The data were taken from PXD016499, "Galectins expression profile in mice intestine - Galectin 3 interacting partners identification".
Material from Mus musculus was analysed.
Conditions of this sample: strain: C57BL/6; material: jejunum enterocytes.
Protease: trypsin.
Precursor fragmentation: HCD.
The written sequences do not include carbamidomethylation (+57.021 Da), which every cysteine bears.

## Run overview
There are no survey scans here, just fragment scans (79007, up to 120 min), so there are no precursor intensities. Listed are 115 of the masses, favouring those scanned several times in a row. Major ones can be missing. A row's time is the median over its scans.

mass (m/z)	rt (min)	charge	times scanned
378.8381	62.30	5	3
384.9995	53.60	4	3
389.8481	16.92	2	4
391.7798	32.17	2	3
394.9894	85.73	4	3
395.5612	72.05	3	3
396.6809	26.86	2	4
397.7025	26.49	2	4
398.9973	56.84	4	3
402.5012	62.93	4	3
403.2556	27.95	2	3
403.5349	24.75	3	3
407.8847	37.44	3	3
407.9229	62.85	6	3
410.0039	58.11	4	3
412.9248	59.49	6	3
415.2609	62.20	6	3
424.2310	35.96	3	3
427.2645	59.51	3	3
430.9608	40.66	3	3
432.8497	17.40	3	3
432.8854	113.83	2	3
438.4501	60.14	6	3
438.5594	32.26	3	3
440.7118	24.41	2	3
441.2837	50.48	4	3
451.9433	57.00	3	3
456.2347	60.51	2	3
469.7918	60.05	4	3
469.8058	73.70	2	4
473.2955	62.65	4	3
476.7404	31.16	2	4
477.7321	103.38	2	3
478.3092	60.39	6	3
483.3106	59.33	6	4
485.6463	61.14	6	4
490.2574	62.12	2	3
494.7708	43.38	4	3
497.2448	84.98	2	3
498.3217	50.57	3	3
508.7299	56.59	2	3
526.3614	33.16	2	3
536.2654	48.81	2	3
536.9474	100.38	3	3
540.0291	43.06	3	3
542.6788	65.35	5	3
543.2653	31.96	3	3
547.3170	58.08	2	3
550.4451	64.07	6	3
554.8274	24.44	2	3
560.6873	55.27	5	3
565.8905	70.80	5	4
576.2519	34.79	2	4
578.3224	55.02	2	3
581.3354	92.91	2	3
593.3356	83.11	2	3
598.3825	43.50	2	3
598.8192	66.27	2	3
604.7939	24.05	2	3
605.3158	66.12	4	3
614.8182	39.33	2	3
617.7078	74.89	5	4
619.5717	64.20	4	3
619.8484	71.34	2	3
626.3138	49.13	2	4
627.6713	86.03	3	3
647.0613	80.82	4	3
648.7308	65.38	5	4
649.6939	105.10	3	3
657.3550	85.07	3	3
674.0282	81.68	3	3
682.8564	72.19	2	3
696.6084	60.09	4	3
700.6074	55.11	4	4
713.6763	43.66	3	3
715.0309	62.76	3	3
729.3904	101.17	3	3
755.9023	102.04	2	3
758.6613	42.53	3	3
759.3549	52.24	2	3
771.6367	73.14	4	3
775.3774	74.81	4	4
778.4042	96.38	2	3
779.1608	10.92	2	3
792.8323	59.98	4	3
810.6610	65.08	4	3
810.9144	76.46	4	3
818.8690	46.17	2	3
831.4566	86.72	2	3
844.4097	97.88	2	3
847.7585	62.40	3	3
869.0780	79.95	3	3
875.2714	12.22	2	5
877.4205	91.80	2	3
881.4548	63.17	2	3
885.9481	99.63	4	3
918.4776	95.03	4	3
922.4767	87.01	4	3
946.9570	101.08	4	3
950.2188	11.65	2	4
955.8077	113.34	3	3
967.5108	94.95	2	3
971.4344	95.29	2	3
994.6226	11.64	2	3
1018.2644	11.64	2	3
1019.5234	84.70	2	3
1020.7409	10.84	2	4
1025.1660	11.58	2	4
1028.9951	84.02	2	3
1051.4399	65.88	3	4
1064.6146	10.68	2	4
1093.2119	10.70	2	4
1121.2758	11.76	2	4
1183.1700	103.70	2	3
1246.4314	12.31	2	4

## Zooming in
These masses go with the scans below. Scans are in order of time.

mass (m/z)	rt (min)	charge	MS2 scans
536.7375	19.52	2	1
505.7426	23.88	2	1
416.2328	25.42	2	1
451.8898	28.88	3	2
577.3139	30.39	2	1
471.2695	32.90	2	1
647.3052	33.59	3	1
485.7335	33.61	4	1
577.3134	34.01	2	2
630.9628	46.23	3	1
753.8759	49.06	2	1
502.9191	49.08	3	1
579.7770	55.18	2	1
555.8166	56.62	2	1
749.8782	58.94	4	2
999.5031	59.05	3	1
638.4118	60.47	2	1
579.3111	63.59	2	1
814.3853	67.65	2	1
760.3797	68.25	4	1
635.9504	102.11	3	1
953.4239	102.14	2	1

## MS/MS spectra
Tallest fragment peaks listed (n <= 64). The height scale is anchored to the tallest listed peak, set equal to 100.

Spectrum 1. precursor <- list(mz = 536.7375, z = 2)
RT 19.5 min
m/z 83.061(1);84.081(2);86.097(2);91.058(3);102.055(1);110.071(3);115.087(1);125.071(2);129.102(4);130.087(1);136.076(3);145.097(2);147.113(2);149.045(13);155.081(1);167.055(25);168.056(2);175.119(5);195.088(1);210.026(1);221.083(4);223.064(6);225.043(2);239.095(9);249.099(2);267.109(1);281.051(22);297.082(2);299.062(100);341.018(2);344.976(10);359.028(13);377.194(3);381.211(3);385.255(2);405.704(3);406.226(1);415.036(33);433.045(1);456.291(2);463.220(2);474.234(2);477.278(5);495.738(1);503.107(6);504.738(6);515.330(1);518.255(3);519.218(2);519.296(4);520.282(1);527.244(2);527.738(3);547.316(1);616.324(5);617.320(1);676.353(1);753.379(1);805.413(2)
Match: M[Oxidation]DGHCAPLR (0.90)
Assigned peaks: 175.119 (y1); 385.255 (y3); 456.291 (y4); 616.324 (y5); 753.379 (y6); 377.194 (y6^2); 405.704 (y7^2); 463.220 (y8^2); 504.738 (prec-CH4SO^2); 86.097 (imm(L/I)); 110.071 (imm(H))

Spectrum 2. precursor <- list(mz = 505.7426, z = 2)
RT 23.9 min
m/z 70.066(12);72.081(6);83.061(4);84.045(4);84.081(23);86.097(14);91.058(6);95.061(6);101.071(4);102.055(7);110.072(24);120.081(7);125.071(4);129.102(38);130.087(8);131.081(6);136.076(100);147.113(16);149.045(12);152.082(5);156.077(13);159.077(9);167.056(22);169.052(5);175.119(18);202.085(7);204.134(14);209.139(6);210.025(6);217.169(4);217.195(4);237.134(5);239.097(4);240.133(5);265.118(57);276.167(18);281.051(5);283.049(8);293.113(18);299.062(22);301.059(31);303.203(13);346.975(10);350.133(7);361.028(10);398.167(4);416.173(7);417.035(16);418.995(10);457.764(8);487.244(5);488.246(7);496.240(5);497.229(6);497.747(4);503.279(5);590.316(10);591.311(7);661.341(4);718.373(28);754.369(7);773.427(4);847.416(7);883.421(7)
Match: YEGASAEVGK (0.99)
Assigned peaks: 147.113 (y1); 204.134 (y2); 303.203 (y3); 503.279 (y5); 590.316 (y6); 718.373 (y8); 847.416 (y9); 293.113 (b2); 350.133 (b3); 129.102 (y1-H2O); 130.087 (y1-NH3); 265.118 (a2); 497.229 (prec-NH3^2); 72.081 (imm(V)); 84.045 (imm(E-H2O)); 84.081 (imm(K-NH3)); 102.055 (imm(E)); 136.076 (imm(Y))

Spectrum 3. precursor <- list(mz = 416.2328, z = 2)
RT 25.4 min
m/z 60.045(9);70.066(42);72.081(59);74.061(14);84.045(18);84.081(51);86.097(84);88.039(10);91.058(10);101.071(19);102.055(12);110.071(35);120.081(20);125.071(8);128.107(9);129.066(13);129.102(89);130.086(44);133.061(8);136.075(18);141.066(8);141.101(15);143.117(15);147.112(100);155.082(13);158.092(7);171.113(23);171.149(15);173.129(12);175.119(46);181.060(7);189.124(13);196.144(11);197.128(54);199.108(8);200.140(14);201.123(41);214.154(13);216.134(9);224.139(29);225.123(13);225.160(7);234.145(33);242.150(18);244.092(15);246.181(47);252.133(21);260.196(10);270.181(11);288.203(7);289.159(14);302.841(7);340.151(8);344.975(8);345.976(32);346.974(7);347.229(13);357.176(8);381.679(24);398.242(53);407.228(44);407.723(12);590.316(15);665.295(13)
Match: QIDQLSK (0.98)
Assigned peaks: 147.112 (y1); 234.145 (y2); 347.229 (y3); 590.316 (y5); 242.150 (b2); 357.176 (b3); 129.102 (y1-H2O); 130.086 (y1-NH3); 216.134 (y2-H2O); 224.139 (b2-H2O); 225.123 (b2-NH3); 340.151 (b3-NH3); 101.071 (a1); 214.154 (a2); 407.228 (prec-H2O^2); 407.723 (prec-NH3^2); 60.045 (imm(S)); 84.045 (imm(Q-NH3)); 84.081 (imm(K-NH3)); 86.097 (imm(L/I)); 88.039 (imm(D))

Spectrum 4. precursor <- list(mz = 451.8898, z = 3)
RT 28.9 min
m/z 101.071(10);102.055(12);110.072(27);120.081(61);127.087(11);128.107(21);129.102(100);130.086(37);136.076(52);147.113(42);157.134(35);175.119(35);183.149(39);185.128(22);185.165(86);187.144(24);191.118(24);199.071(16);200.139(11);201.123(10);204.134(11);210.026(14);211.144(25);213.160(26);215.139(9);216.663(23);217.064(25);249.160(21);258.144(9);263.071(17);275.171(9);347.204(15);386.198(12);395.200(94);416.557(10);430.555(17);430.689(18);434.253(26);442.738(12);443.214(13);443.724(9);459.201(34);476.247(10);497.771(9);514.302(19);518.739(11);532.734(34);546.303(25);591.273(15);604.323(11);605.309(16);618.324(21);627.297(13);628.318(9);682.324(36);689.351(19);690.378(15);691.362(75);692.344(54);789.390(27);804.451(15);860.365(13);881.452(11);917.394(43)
Match: M[Oxidation]DPLAKPM[Oxidation]QYK (0.90)
Assigned peaks: 147.113 (y1); 682.324 (y5); 881.452 (y7); 497.771 (y8^2); 546.303 (y9^2); 263.071 (b2); 129.102 (y1-H2O); 130.086 (y1-NH3); 618.324 (y5-CH4SO); 514.302 (y9-CH4SO^2); 199.071 (b2-CH4SO); 430.555 (prec-CH4SO^3); 101.071 (imm(Q)); 136.076 (imm(Y))

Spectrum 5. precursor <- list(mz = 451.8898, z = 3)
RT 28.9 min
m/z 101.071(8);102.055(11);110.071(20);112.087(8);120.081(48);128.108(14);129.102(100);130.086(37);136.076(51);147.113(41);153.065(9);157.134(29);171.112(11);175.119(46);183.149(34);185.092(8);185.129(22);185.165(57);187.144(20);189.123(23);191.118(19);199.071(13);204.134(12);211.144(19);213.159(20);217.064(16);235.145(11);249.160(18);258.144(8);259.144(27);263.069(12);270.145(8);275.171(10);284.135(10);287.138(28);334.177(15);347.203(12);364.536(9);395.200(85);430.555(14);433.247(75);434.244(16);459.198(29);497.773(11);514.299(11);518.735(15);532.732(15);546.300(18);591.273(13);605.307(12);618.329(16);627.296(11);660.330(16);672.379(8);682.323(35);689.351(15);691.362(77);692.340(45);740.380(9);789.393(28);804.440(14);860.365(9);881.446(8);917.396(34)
Same precursor as scan 4 and at about the same time. The peaks in common include scan 4's b2, y1, y5, y8^2 and y9^2.
Match: M[Oxidation]DPLAKPM[Oxidation]QYK (0.90)
Assigned peaks: 147.113 (y1); 682.323 (y5); 497.773 (y8^2); 546.300 (y9^2); 364.536 (y9^3); 263.069 (b2); 129.102 (y1-H2O); 130.086 (y1-NH3); 618.329 (y5-CH4SO); 514.299 (y9-CH4SO^2); 199.071 (b2-CH4SO); 430.555 (prec-CH4SO^3); 101.071 (imm(Q)); 136.076 (imm(Y))

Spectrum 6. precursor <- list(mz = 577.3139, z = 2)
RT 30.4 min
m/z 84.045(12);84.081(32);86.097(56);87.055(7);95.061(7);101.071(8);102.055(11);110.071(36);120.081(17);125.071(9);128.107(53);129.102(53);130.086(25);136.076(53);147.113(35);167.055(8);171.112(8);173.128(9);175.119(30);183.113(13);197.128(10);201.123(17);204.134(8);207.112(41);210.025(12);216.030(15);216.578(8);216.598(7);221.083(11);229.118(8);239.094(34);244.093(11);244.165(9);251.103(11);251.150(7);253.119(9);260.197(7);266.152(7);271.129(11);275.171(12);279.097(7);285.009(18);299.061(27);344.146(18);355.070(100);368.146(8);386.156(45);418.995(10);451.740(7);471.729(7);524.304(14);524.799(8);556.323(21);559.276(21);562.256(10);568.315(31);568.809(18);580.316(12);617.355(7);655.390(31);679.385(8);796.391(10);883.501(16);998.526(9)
Match: [Acetyl]-IDDIVSGHKK (0.85)
Assigned peaks: 147.113 (y1); 556.323 (y5); 655.390 (y6); 883.501 (y8); 998.526 (y9); 271.129 (b2); 386.156 (b3); 129.102 (y1-H2O); 130.086 (y1-NH3); 253.119 (b2-H2O); 368.146 (b3-H2O); 128.107 (a1); 568.315 (prec-H2O^2); 344.146 (int(DDI)); 84.081 (imm(K-NH3)); 86.097 (imm(L/I)); 110.071 (imm(H))

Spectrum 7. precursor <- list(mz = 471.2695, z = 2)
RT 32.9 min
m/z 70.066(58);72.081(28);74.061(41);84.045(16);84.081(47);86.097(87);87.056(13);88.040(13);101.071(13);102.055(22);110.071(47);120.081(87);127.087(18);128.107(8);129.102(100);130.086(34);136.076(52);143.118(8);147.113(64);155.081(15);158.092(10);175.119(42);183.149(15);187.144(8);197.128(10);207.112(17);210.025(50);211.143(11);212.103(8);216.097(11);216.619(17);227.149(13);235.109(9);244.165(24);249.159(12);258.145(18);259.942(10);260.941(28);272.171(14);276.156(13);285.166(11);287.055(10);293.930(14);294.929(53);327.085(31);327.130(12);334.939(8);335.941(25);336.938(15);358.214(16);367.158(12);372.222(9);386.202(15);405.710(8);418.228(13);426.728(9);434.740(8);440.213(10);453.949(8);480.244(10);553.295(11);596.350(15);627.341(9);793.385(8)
Match: [Delta:H(2)C(2)]-GNEILELK (0.40); [Delta:H(2)C(2)]-GNEILLEK (0.10)
Assigned peaks, assuming the first: 147.113 (y1); 84.045 (b1); 327.130 (b3); 440.213 (b4); 553.295 (b5); 129.102 (y1-H2O); 130.086 (y1-NH3); 84.081 (imm(K-NH3)); 86.097 (imm(L/I)); 87.056 (imm(N)); 102.055 (imm(E))

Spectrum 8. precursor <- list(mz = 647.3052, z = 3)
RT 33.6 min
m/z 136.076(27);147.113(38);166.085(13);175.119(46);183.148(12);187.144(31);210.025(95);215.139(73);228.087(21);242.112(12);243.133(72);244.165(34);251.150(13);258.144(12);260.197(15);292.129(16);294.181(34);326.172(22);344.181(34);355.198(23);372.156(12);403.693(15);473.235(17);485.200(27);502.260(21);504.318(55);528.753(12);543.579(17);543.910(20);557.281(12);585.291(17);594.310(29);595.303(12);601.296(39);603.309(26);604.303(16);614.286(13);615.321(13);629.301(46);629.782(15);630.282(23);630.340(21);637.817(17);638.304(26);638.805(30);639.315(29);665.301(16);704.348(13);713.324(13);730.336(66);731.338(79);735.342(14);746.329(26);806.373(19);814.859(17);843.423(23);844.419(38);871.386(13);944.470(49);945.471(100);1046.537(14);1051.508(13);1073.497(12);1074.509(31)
Match: TPLHYAAANCHFHCIK (0.90)
Assigned peaks: 147.113 (y1); 260.197 (y2); 557.281 (y4); 704.348 (y5); 746.329 (y12^2); 814.859 (y13^2); 543.579 (y13^3); 871.386 (y14^2); 294.181 (b3-H2O); 594.310 (b5-H2O); 136.076 (imm(Y)); 543.910 (y13^3 iso1)

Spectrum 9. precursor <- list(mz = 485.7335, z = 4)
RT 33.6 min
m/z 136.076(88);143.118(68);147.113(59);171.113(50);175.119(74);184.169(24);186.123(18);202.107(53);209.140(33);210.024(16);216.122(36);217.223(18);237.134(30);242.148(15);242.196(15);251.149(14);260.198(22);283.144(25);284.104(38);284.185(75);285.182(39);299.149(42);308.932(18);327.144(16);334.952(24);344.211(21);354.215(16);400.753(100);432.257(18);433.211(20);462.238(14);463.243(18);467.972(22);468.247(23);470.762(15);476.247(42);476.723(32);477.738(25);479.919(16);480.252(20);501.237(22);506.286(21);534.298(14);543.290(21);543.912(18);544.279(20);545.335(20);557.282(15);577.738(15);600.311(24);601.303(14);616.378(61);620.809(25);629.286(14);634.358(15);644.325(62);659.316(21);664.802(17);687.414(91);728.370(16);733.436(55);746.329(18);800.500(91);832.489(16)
Same neutral mass as scan 8, at another charge and at about the same time. The peaks in common include scan 8's y1, y2, y4 and y12^2.
Match: TPLHYAAANCHFHCIK (0.90)
Assigned peaks: 147.113 (y1); 260.198 (y2); 557.282 (y4); 629.286 (y10^2); 664.802 (y11^2); 746.329 (y12^2); 202.107 (y3-NH3^2); 216.122 (b4-H2O^2); 171.113 (a2); 136.076 (imm(Y))

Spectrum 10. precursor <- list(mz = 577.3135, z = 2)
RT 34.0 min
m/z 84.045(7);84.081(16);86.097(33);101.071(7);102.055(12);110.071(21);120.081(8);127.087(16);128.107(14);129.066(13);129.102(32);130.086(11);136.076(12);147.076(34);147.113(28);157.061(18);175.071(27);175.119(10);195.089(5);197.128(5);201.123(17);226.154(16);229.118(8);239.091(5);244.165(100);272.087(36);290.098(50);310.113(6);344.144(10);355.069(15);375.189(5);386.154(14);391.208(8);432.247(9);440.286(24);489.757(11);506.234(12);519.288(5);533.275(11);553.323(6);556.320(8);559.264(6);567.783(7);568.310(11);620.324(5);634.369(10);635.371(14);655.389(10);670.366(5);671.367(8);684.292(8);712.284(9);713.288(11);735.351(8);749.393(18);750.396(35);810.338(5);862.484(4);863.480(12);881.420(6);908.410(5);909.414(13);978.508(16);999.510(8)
Match: [Acetyl]-IDDIVSGHKK (0.30)
Assigned peaks: 147.113 (y1); 556.320 (y5); 655.389 (y6); 386.154 (b3); 129.102 (y1-H2O); 130.086 (y1-NH3); 128.107 (a1); 568.310 (prec-H2O^2); 84.081 (imm(K-NH3)); 86.097 (imm(L/I)); 110.071 (imm(H))

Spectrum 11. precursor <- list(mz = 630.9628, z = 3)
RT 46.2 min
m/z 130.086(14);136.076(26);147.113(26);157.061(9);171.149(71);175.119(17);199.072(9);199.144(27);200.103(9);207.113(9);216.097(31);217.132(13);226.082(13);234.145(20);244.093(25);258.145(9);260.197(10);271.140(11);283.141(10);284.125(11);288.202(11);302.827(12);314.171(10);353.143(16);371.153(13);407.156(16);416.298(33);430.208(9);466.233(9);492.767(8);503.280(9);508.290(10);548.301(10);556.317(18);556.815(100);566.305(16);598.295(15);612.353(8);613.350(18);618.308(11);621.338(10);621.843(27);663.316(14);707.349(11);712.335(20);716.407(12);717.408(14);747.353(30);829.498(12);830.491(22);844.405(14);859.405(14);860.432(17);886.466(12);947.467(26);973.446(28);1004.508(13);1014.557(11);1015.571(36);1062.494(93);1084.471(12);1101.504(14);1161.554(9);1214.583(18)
Match: NEYAAQLQNFNGEQHK (0.99)
Assigned peaks: 147.113 (y1); 271.140 (y4^2); 598.295 (y5); 712.335 (y6); 859.405 (y7); 430.208 (y7^2); 973.446 (y8); 1101.504 (y9); 1214.583 (y10); 707.349 (y12^2); 244.093 (b2); 407.156 (b3); 130.086 (y1-NH3); 1084.471 (y9-NH3); 663.316 (y11-NH3^2); 226.082 (b2-H2O); 216.097 (a2); 136.076 (imm(Y))

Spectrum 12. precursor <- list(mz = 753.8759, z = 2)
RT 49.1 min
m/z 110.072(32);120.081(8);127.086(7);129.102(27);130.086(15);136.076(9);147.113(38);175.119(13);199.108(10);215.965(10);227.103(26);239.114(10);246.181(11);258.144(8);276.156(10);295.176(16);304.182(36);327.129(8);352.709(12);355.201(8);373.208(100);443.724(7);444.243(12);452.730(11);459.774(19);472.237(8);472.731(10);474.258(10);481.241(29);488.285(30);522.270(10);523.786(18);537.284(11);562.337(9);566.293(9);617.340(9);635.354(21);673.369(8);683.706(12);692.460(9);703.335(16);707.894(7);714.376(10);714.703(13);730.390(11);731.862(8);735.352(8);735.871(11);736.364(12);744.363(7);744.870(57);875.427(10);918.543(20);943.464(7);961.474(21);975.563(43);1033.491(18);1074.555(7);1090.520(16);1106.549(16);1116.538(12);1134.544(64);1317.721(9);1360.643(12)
Match: [Acetyl]-LYDRDVASATPEK (0.75)
Assigned peaks: 147.113 (y1); 276.156 (y2); 373.208 (y3); 474.258 (y4); 537.284 (y10^2); 875.427 (b7); 1033.491 (b9); 1134.544 (b10); 1360.643 (b12); 129.102 (y1-H2O); 130.086 (y1-NH3); 258.144 (y2-H2O); 355.201 (y3-H2O); 472.731 (b8-H2O^2); 1116.538 (b10-H2O); 1106.549 (a10); 744.870 (prec-H2O^2); 136.076 (imm(Y))

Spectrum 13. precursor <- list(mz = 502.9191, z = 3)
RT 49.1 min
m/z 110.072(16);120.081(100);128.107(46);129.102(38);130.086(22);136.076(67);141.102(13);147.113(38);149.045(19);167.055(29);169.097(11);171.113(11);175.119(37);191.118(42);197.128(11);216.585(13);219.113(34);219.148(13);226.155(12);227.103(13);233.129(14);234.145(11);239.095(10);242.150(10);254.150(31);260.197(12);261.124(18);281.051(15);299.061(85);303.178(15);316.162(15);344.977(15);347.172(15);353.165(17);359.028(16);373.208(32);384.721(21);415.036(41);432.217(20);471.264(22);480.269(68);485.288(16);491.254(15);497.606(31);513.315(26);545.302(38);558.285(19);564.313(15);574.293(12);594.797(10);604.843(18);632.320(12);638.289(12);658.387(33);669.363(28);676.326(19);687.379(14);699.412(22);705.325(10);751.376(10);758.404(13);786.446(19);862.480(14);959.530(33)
Match: [Acetyl]-LYDRDVASATPEK (0.90)
Assigned peaks: 147.113 (y1); 373.208 (y3); 545.302 (y5); 632.320 (y6); 594.797 (y11^2); 676.326 (y12^2); 705.325 (b5); 353.165 (b5^2); 129.102 (y1-H2O); 130.086 (y1-NH3); 128.107 (a1); 136.076 (imm(Y))

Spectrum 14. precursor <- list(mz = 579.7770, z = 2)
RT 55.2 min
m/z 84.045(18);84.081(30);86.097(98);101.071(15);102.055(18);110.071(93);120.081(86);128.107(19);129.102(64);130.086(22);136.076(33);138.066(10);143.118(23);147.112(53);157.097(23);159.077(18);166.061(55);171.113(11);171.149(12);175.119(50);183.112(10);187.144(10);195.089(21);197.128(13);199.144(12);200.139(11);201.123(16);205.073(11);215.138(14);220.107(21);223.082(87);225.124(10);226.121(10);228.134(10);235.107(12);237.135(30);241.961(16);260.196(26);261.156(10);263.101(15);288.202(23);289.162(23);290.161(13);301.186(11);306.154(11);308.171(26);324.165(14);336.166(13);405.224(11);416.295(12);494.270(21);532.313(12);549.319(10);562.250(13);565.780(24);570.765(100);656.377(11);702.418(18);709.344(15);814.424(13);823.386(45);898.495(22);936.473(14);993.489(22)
Match: [Formyl]-HGINCFINR (0.85)
Assigned peaks: 175.119 (y1); 289.162 (y2); 549.319 (y4); 709.344 (y5); 823.386 (y6); 936.473 (y7); 993.489 (y8); 166.061 (b1); 223.082 (b2); 336.166 (b3); 205.073 (b2-H2O); 138.066 (a1); 195.089 (a2); 308.171 (a3); 570.765 (prec-H2O^2); 143.118 (int(GI-CO)); 171.113 (int(GI)); 200.139 (int(IN-CO)); 228.134 (int(IN)); 86.097 (imm(L/I)); 110.071 (imm(H)); 120.081 (imm(F))

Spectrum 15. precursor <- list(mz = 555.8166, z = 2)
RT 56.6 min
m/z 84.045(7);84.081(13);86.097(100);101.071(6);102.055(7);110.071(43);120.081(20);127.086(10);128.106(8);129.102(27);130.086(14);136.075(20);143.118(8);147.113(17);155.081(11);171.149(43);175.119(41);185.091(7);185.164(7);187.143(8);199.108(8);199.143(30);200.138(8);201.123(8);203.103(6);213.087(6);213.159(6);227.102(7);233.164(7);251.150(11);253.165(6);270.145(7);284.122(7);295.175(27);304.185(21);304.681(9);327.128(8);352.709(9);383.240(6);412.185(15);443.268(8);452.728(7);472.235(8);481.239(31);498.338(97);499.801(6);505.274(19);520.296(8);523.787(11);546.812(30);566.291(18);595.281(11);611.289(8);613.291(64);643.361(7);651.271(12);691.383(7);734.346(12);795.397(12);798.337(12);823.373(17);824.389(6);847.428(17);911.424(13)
Match: not identified

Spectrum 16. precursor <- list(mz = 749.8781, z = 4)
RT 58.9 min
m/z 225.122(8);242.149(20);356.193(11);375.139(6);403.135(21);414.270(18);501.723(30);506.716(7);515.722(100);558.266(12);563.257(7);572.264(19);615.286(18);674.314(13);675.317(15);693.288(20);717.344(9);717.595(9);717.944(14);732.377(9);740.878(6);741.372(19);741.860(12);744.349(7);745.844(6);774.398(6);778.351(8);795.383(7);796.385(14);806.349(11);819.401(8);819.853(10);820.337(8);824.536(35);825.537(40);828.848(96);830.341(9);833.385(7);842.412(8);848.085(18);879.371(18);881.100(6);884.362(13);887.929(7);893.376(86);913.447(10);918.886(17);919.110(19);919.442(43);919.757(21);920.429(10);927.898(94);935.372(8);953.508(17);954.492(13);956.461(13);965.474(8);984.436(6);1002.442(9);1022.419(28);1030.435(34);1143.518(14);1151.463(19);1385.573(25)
Match: LQNVGVHVTHHHVEDGFHGTFSFPGLK (0.90)
Assigned peaks: 414.270 (y4); 953.508 (y9); 819.401 (y15^2); 887.929 (y16^2); 956.461 (y17^2); 717.344 (y19^3); 848.085 (y23^3); 881.100 (y24^3); 242.149 (b2); 356.193 (b3); 225.122 (b2-NH3)

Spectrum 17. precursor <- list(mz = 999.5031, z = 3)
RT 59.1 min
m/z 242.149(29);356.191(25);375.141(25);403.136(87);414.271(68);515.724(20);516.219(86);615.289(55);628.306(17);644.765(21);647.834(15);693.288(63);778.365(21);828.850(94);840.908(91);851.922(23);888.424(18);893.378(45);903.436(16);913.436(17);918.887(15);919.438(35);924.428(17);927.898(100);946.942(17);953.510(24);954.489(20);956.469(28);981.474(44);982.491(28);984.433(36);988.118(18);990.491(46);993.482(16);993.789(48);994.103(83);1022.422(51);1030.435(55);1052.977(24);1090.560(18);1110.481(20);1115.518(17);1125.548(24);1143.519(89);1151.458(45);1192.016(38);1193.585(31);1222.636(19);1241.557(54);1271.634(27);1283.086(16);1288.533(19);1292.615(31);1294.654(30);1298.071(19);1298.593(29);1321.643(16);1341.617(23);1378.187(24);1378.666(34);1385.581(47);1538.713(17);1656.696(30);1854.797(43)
The same neutral mass as scan 16, in a different charge state and at about the same time. The peaks in common include scan 16's b2, b3, y4, y9 and y17^2.
Match: LQNVGVHVTHHHVEDGFHGTFSFPGLK (0.90)
Assigned peaks: 414.271 (y4); 953.510 (y9); 1090.560 (y10); 1294.654 (y12); 647.834 (y12^2); 1538.713 (y14); 956.469 (y17^2); 1193.585 (y21^2); 1271.634 (y23^2); 1378.187 (y25^2); 242.149 (b2); 356.191 (b3); 1222.636 (b11); 851.922 (b15^2); 993.482 (prec-H2O^3)

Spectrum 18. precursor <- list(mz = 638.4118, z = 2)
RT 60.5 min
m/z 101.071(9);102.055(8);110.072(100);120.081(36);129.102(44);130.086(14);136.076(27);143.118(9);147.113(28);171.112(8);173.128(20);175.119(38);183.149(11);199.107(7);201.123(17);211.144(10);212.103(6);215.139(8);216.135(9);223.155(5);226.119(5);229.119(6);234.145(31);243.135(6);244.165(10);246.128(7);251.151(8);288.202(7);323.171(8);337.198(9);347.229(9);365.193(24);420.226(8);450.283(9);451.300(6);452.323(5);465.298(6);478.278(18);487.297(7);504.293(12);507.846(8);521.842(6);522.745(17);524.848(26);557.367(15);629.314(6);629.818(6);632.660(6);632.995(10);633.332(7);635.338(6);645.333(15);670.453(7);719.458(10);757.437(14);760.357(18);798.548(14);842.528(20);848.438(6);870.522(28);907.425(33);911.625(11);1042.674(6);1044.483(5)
Match: AGVHIKLPLLSK (0.99)
Assigned peaks: 147.113 (y1); 234.145 (y2); 347.229 (y3); 557.367 (y5); 670.453 (y6); 798.548 (y7); 911.625 (y8); 524.848 (y9^2); 365.193 (b4); 478.278 (b5); 719.458 (b7); 465.298 (b9^2); 1042.674 (b10); 521.842 (b10^2); 129.102 (y1-H2O); 130.086 (y1-NH3); 216.135 (y2-H2O); 101.071 (a2); 337.198 (a4); 450.283 (a5); 452.323 (int(IKLP)); 110.072 (imm(H))

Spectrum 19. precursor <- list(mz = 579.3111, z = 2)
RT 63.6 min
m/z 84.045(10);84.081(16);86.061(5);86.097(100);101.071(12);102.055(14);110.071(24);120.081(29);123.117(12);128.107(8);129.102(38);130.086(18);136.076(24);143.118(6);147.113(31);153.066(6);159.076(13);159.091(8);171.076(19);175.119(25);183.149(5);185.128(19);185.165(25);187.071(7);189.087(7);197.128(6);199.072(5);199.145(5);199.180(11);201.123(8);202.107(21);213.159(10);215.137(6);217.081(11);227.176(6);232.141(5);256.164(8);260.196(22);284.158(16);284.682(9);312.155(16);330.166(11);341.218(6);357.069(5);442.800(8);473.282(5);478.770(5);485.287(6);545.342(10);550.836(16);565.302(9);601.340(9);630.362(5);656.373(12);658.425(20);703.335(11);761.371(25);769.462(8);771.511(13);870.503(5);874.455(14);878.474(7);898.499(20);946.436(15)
Match: [Acetyl]-AGIICQLNAR (0.80)
Assigned peaks: 175.119 (y1); 473.282 (y4); 601.340 (y5); 761.371 (y6); 874.455 (y7); 171.076 (b2); 284.158 (b3); 153.066 (b2-H2O); 86.061 (a1); 256.164 (a3); 84.045 (imm(Q-NH3)); 86.097 (imm(L/I)); 101.071 (imm(Q))

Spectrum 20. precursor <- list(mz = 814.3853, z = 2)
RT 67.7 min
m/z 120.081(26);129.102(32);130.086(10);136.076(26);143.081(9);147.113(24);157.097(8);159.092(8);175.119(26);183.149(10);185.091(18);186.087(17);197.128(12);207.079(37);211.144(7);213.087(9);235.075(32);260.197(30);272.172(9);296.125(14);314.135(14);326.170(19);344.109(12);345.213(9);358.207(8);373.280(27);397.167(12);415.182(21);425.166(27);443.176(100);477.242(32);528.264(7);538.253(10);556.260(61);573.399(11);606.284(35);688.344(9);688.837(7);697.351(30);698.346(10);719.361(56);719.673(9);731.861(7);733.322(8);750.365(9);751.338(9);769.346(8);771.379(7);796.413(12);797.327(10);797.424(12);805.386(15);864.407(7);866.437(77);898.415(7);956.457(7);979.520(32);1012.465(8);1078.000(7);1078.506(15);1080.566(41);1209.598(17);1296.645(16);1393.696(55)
Match: M[Oxidation]SPSETLFLESTNR (0.99)
Assigned peaks: 175.119 (y1); 477.242 (y4); 606.284 (y5); 719.361 (y6); 866.437 (y7); 979.520 (y8); 1080.566 (y9); 1296.645 (y11); 1393.696 (y12); 697.351 (y12^2); 235.075 (b2); 688.344 (y12-H2O^2); 688.837 (y12-NH3^2); 731.861 (y13-H2O^2); 207.079 (a2); 805.386 (prec-H2O^2); 157.097 (int(SP-CO)); 185.091 (int(SP)); 296.125 (int(PSE-H2O)); 314.135 (int(PSE)); 415.182 (int(PSET)); 528.264 (int(PSETL)); 120.081 (imm(F))

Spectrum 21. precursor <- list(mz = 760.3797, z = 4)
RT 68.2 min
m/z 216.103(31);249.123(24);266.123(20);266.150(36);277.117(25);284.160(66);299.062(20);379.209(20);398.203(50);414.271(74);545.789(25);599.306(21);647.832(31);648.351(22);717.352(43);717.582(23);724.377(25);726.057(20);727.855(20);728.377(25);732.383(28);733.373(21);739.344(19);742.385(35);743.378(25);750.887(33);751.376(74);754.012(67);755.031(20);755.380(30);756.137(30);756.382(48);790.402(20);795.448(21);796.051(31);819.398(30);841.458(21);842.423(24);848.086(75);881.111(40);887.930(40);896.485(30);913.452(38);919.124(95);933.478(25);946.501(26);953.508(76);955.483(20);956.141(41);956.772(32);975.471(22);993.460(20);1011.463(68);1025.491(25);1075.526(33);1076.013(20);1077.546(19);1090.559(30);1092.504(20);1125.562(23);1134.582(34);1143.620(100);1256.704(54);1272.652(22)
Against scan 17, this peptide measures about 42.00 Da heavier. Shared peaks include that scan's y4, y9, y10 and y12^2. Shifted by that mass: that scan's b2 to 284.160, b3 to 398.203.
Match: [Acetyl]-LQNVGVHVTHHHVEDGFHGTFSFPGLK (0.80)
Assigned peaks: 414.271 (y4); 795.448 (y7); 896.485 (y8); 953.508 (y9); 1090.559 (y10); 545.789 (y10^2); 647.832 (y12^2); 819.398 (y15^2); 887.930 (y16^2); 1075.526 (y19^2); 717.352 (y19^3); 796.051 (y21^3); 848.086 (y23^3); 881.111 (y24^3); 919.124 (y25^3); 284.160 (b2); 398.203 (b3); 750.887 (b13^2); 266.150 (b2-H2O); 742.385 (b13-NH3^2); 756.137 (prec-NH3^4); 249.123 (int(TF)); 756.382 (prec-NH3^4 iso1)

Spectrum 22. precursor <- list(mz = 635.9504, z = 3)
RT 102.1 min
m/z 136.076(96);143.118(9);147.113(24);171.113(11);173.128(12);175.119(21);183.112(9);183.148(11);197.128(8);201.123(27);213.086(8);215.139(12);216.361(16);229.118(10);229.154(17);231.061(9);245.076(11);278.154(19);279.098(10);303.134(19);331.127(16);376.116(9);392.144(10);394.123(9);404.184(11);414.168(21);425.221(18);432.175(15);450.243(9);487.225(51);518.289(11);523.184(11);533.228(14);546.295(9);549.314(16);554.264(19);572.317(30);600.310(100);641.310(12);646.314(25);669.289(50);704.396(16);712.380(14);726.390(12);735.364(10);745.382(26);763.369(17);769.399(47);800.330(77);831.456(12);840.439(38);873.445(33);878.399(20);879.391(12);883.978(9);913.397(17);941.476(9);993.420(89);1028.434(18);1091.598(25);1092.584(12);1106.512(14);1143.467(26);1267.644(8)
Match: DRSQLYDDLMDEFMK (0.99)
Assigned peaks: 147.113 (y1); 278.154 (y2); 425.221 (y3); 554.264 (y4); 669.289 (y5); 800.330 (y6); 1028.434 (y8); 1143.467 (y9); 487.225 (b4); 600.310 (b5); 763.369 (b6); 878.399 (b7); 993.420 (b8); 1106.512 (b9); 572.317 (a5); 201.123 (int(DL-CO)); 229.118 (int(DL)); 231.061 (int(DD)); 245.076 (int(DE)); 279.098 (int(YD)); 376.116 (int(MDE)); 392.144 (int(DEF)); 394.123 (int(YDD)); 523.184 (int(MDEF)); 136.076 (imm(Y))

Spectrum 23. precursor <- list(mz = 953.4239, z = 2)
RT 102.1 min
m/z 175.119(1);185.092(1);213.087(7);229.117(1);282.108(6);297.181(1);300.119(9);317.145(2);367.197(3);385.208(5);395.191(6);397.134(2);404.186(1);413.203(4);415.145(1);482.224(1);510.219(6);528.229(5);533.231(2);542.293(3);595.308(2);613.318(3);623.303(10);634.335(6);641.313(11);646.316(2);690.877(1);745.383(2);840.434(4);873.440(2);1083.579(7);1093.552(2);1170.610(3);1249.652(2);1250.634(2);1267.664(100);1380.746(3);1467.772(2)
Match: DRSQLYDDLMDEFMK (0.60)
Assigned peaks: none

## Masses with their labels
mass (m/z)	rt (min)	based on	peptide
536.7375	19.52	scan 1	M[Oxidation]DGHCAPLR
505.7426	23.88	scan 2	YEGASAEVGK
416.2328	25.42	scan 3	QIDQLSK
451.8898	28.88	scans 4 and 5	M[Oxidation]DPLAKPM[Oxidation]QYK
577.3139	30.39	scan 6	[Acetyl]-IDDIVSGHKK
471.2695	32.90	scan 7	[Delta:H(2)C(2)]-GNEILELK (only a guess)
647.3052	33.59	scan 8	TPLHYAAANCHFHCIK
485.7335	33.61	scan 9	TPLHYAAANCHFHCIK
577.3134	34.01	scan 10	[Acetyl]-IDDIVSGHKK (only a guess)
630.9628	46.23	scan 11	NEYAAQLQNFNGEQHK
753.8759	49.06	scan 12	[Acetyl]-LYDRDVASATPEK (uncertain)
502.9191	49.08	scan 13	[Acetyl]-LYDRDVASATPEK
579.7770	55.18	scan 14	[Formyl]-HGINCFINR
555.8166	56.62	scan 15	unknown
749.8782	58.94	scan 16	LQNVGVHVTHHHVEDGFHGTFSFPGLK
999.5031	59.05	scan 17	LQNVGVHVTHHHVEDGFHGTFSFPGLK
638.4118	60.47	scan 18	AGVHIKLPLLSK
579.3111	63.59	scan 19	[Acetyl]-AGIICQLNAR (uncertain)
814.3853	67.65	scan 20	M[Oxidation]SPSETLFLESTNR
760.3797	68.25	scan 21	[Acetyl]-LQNVGVHVTHHHVEDGFHGTFSFPGLK (uncertain)
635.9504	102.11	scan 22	DRSQLYDDLMDEFMK
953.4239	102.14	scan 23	DRSQLYDDLMDEFMK (uncertain)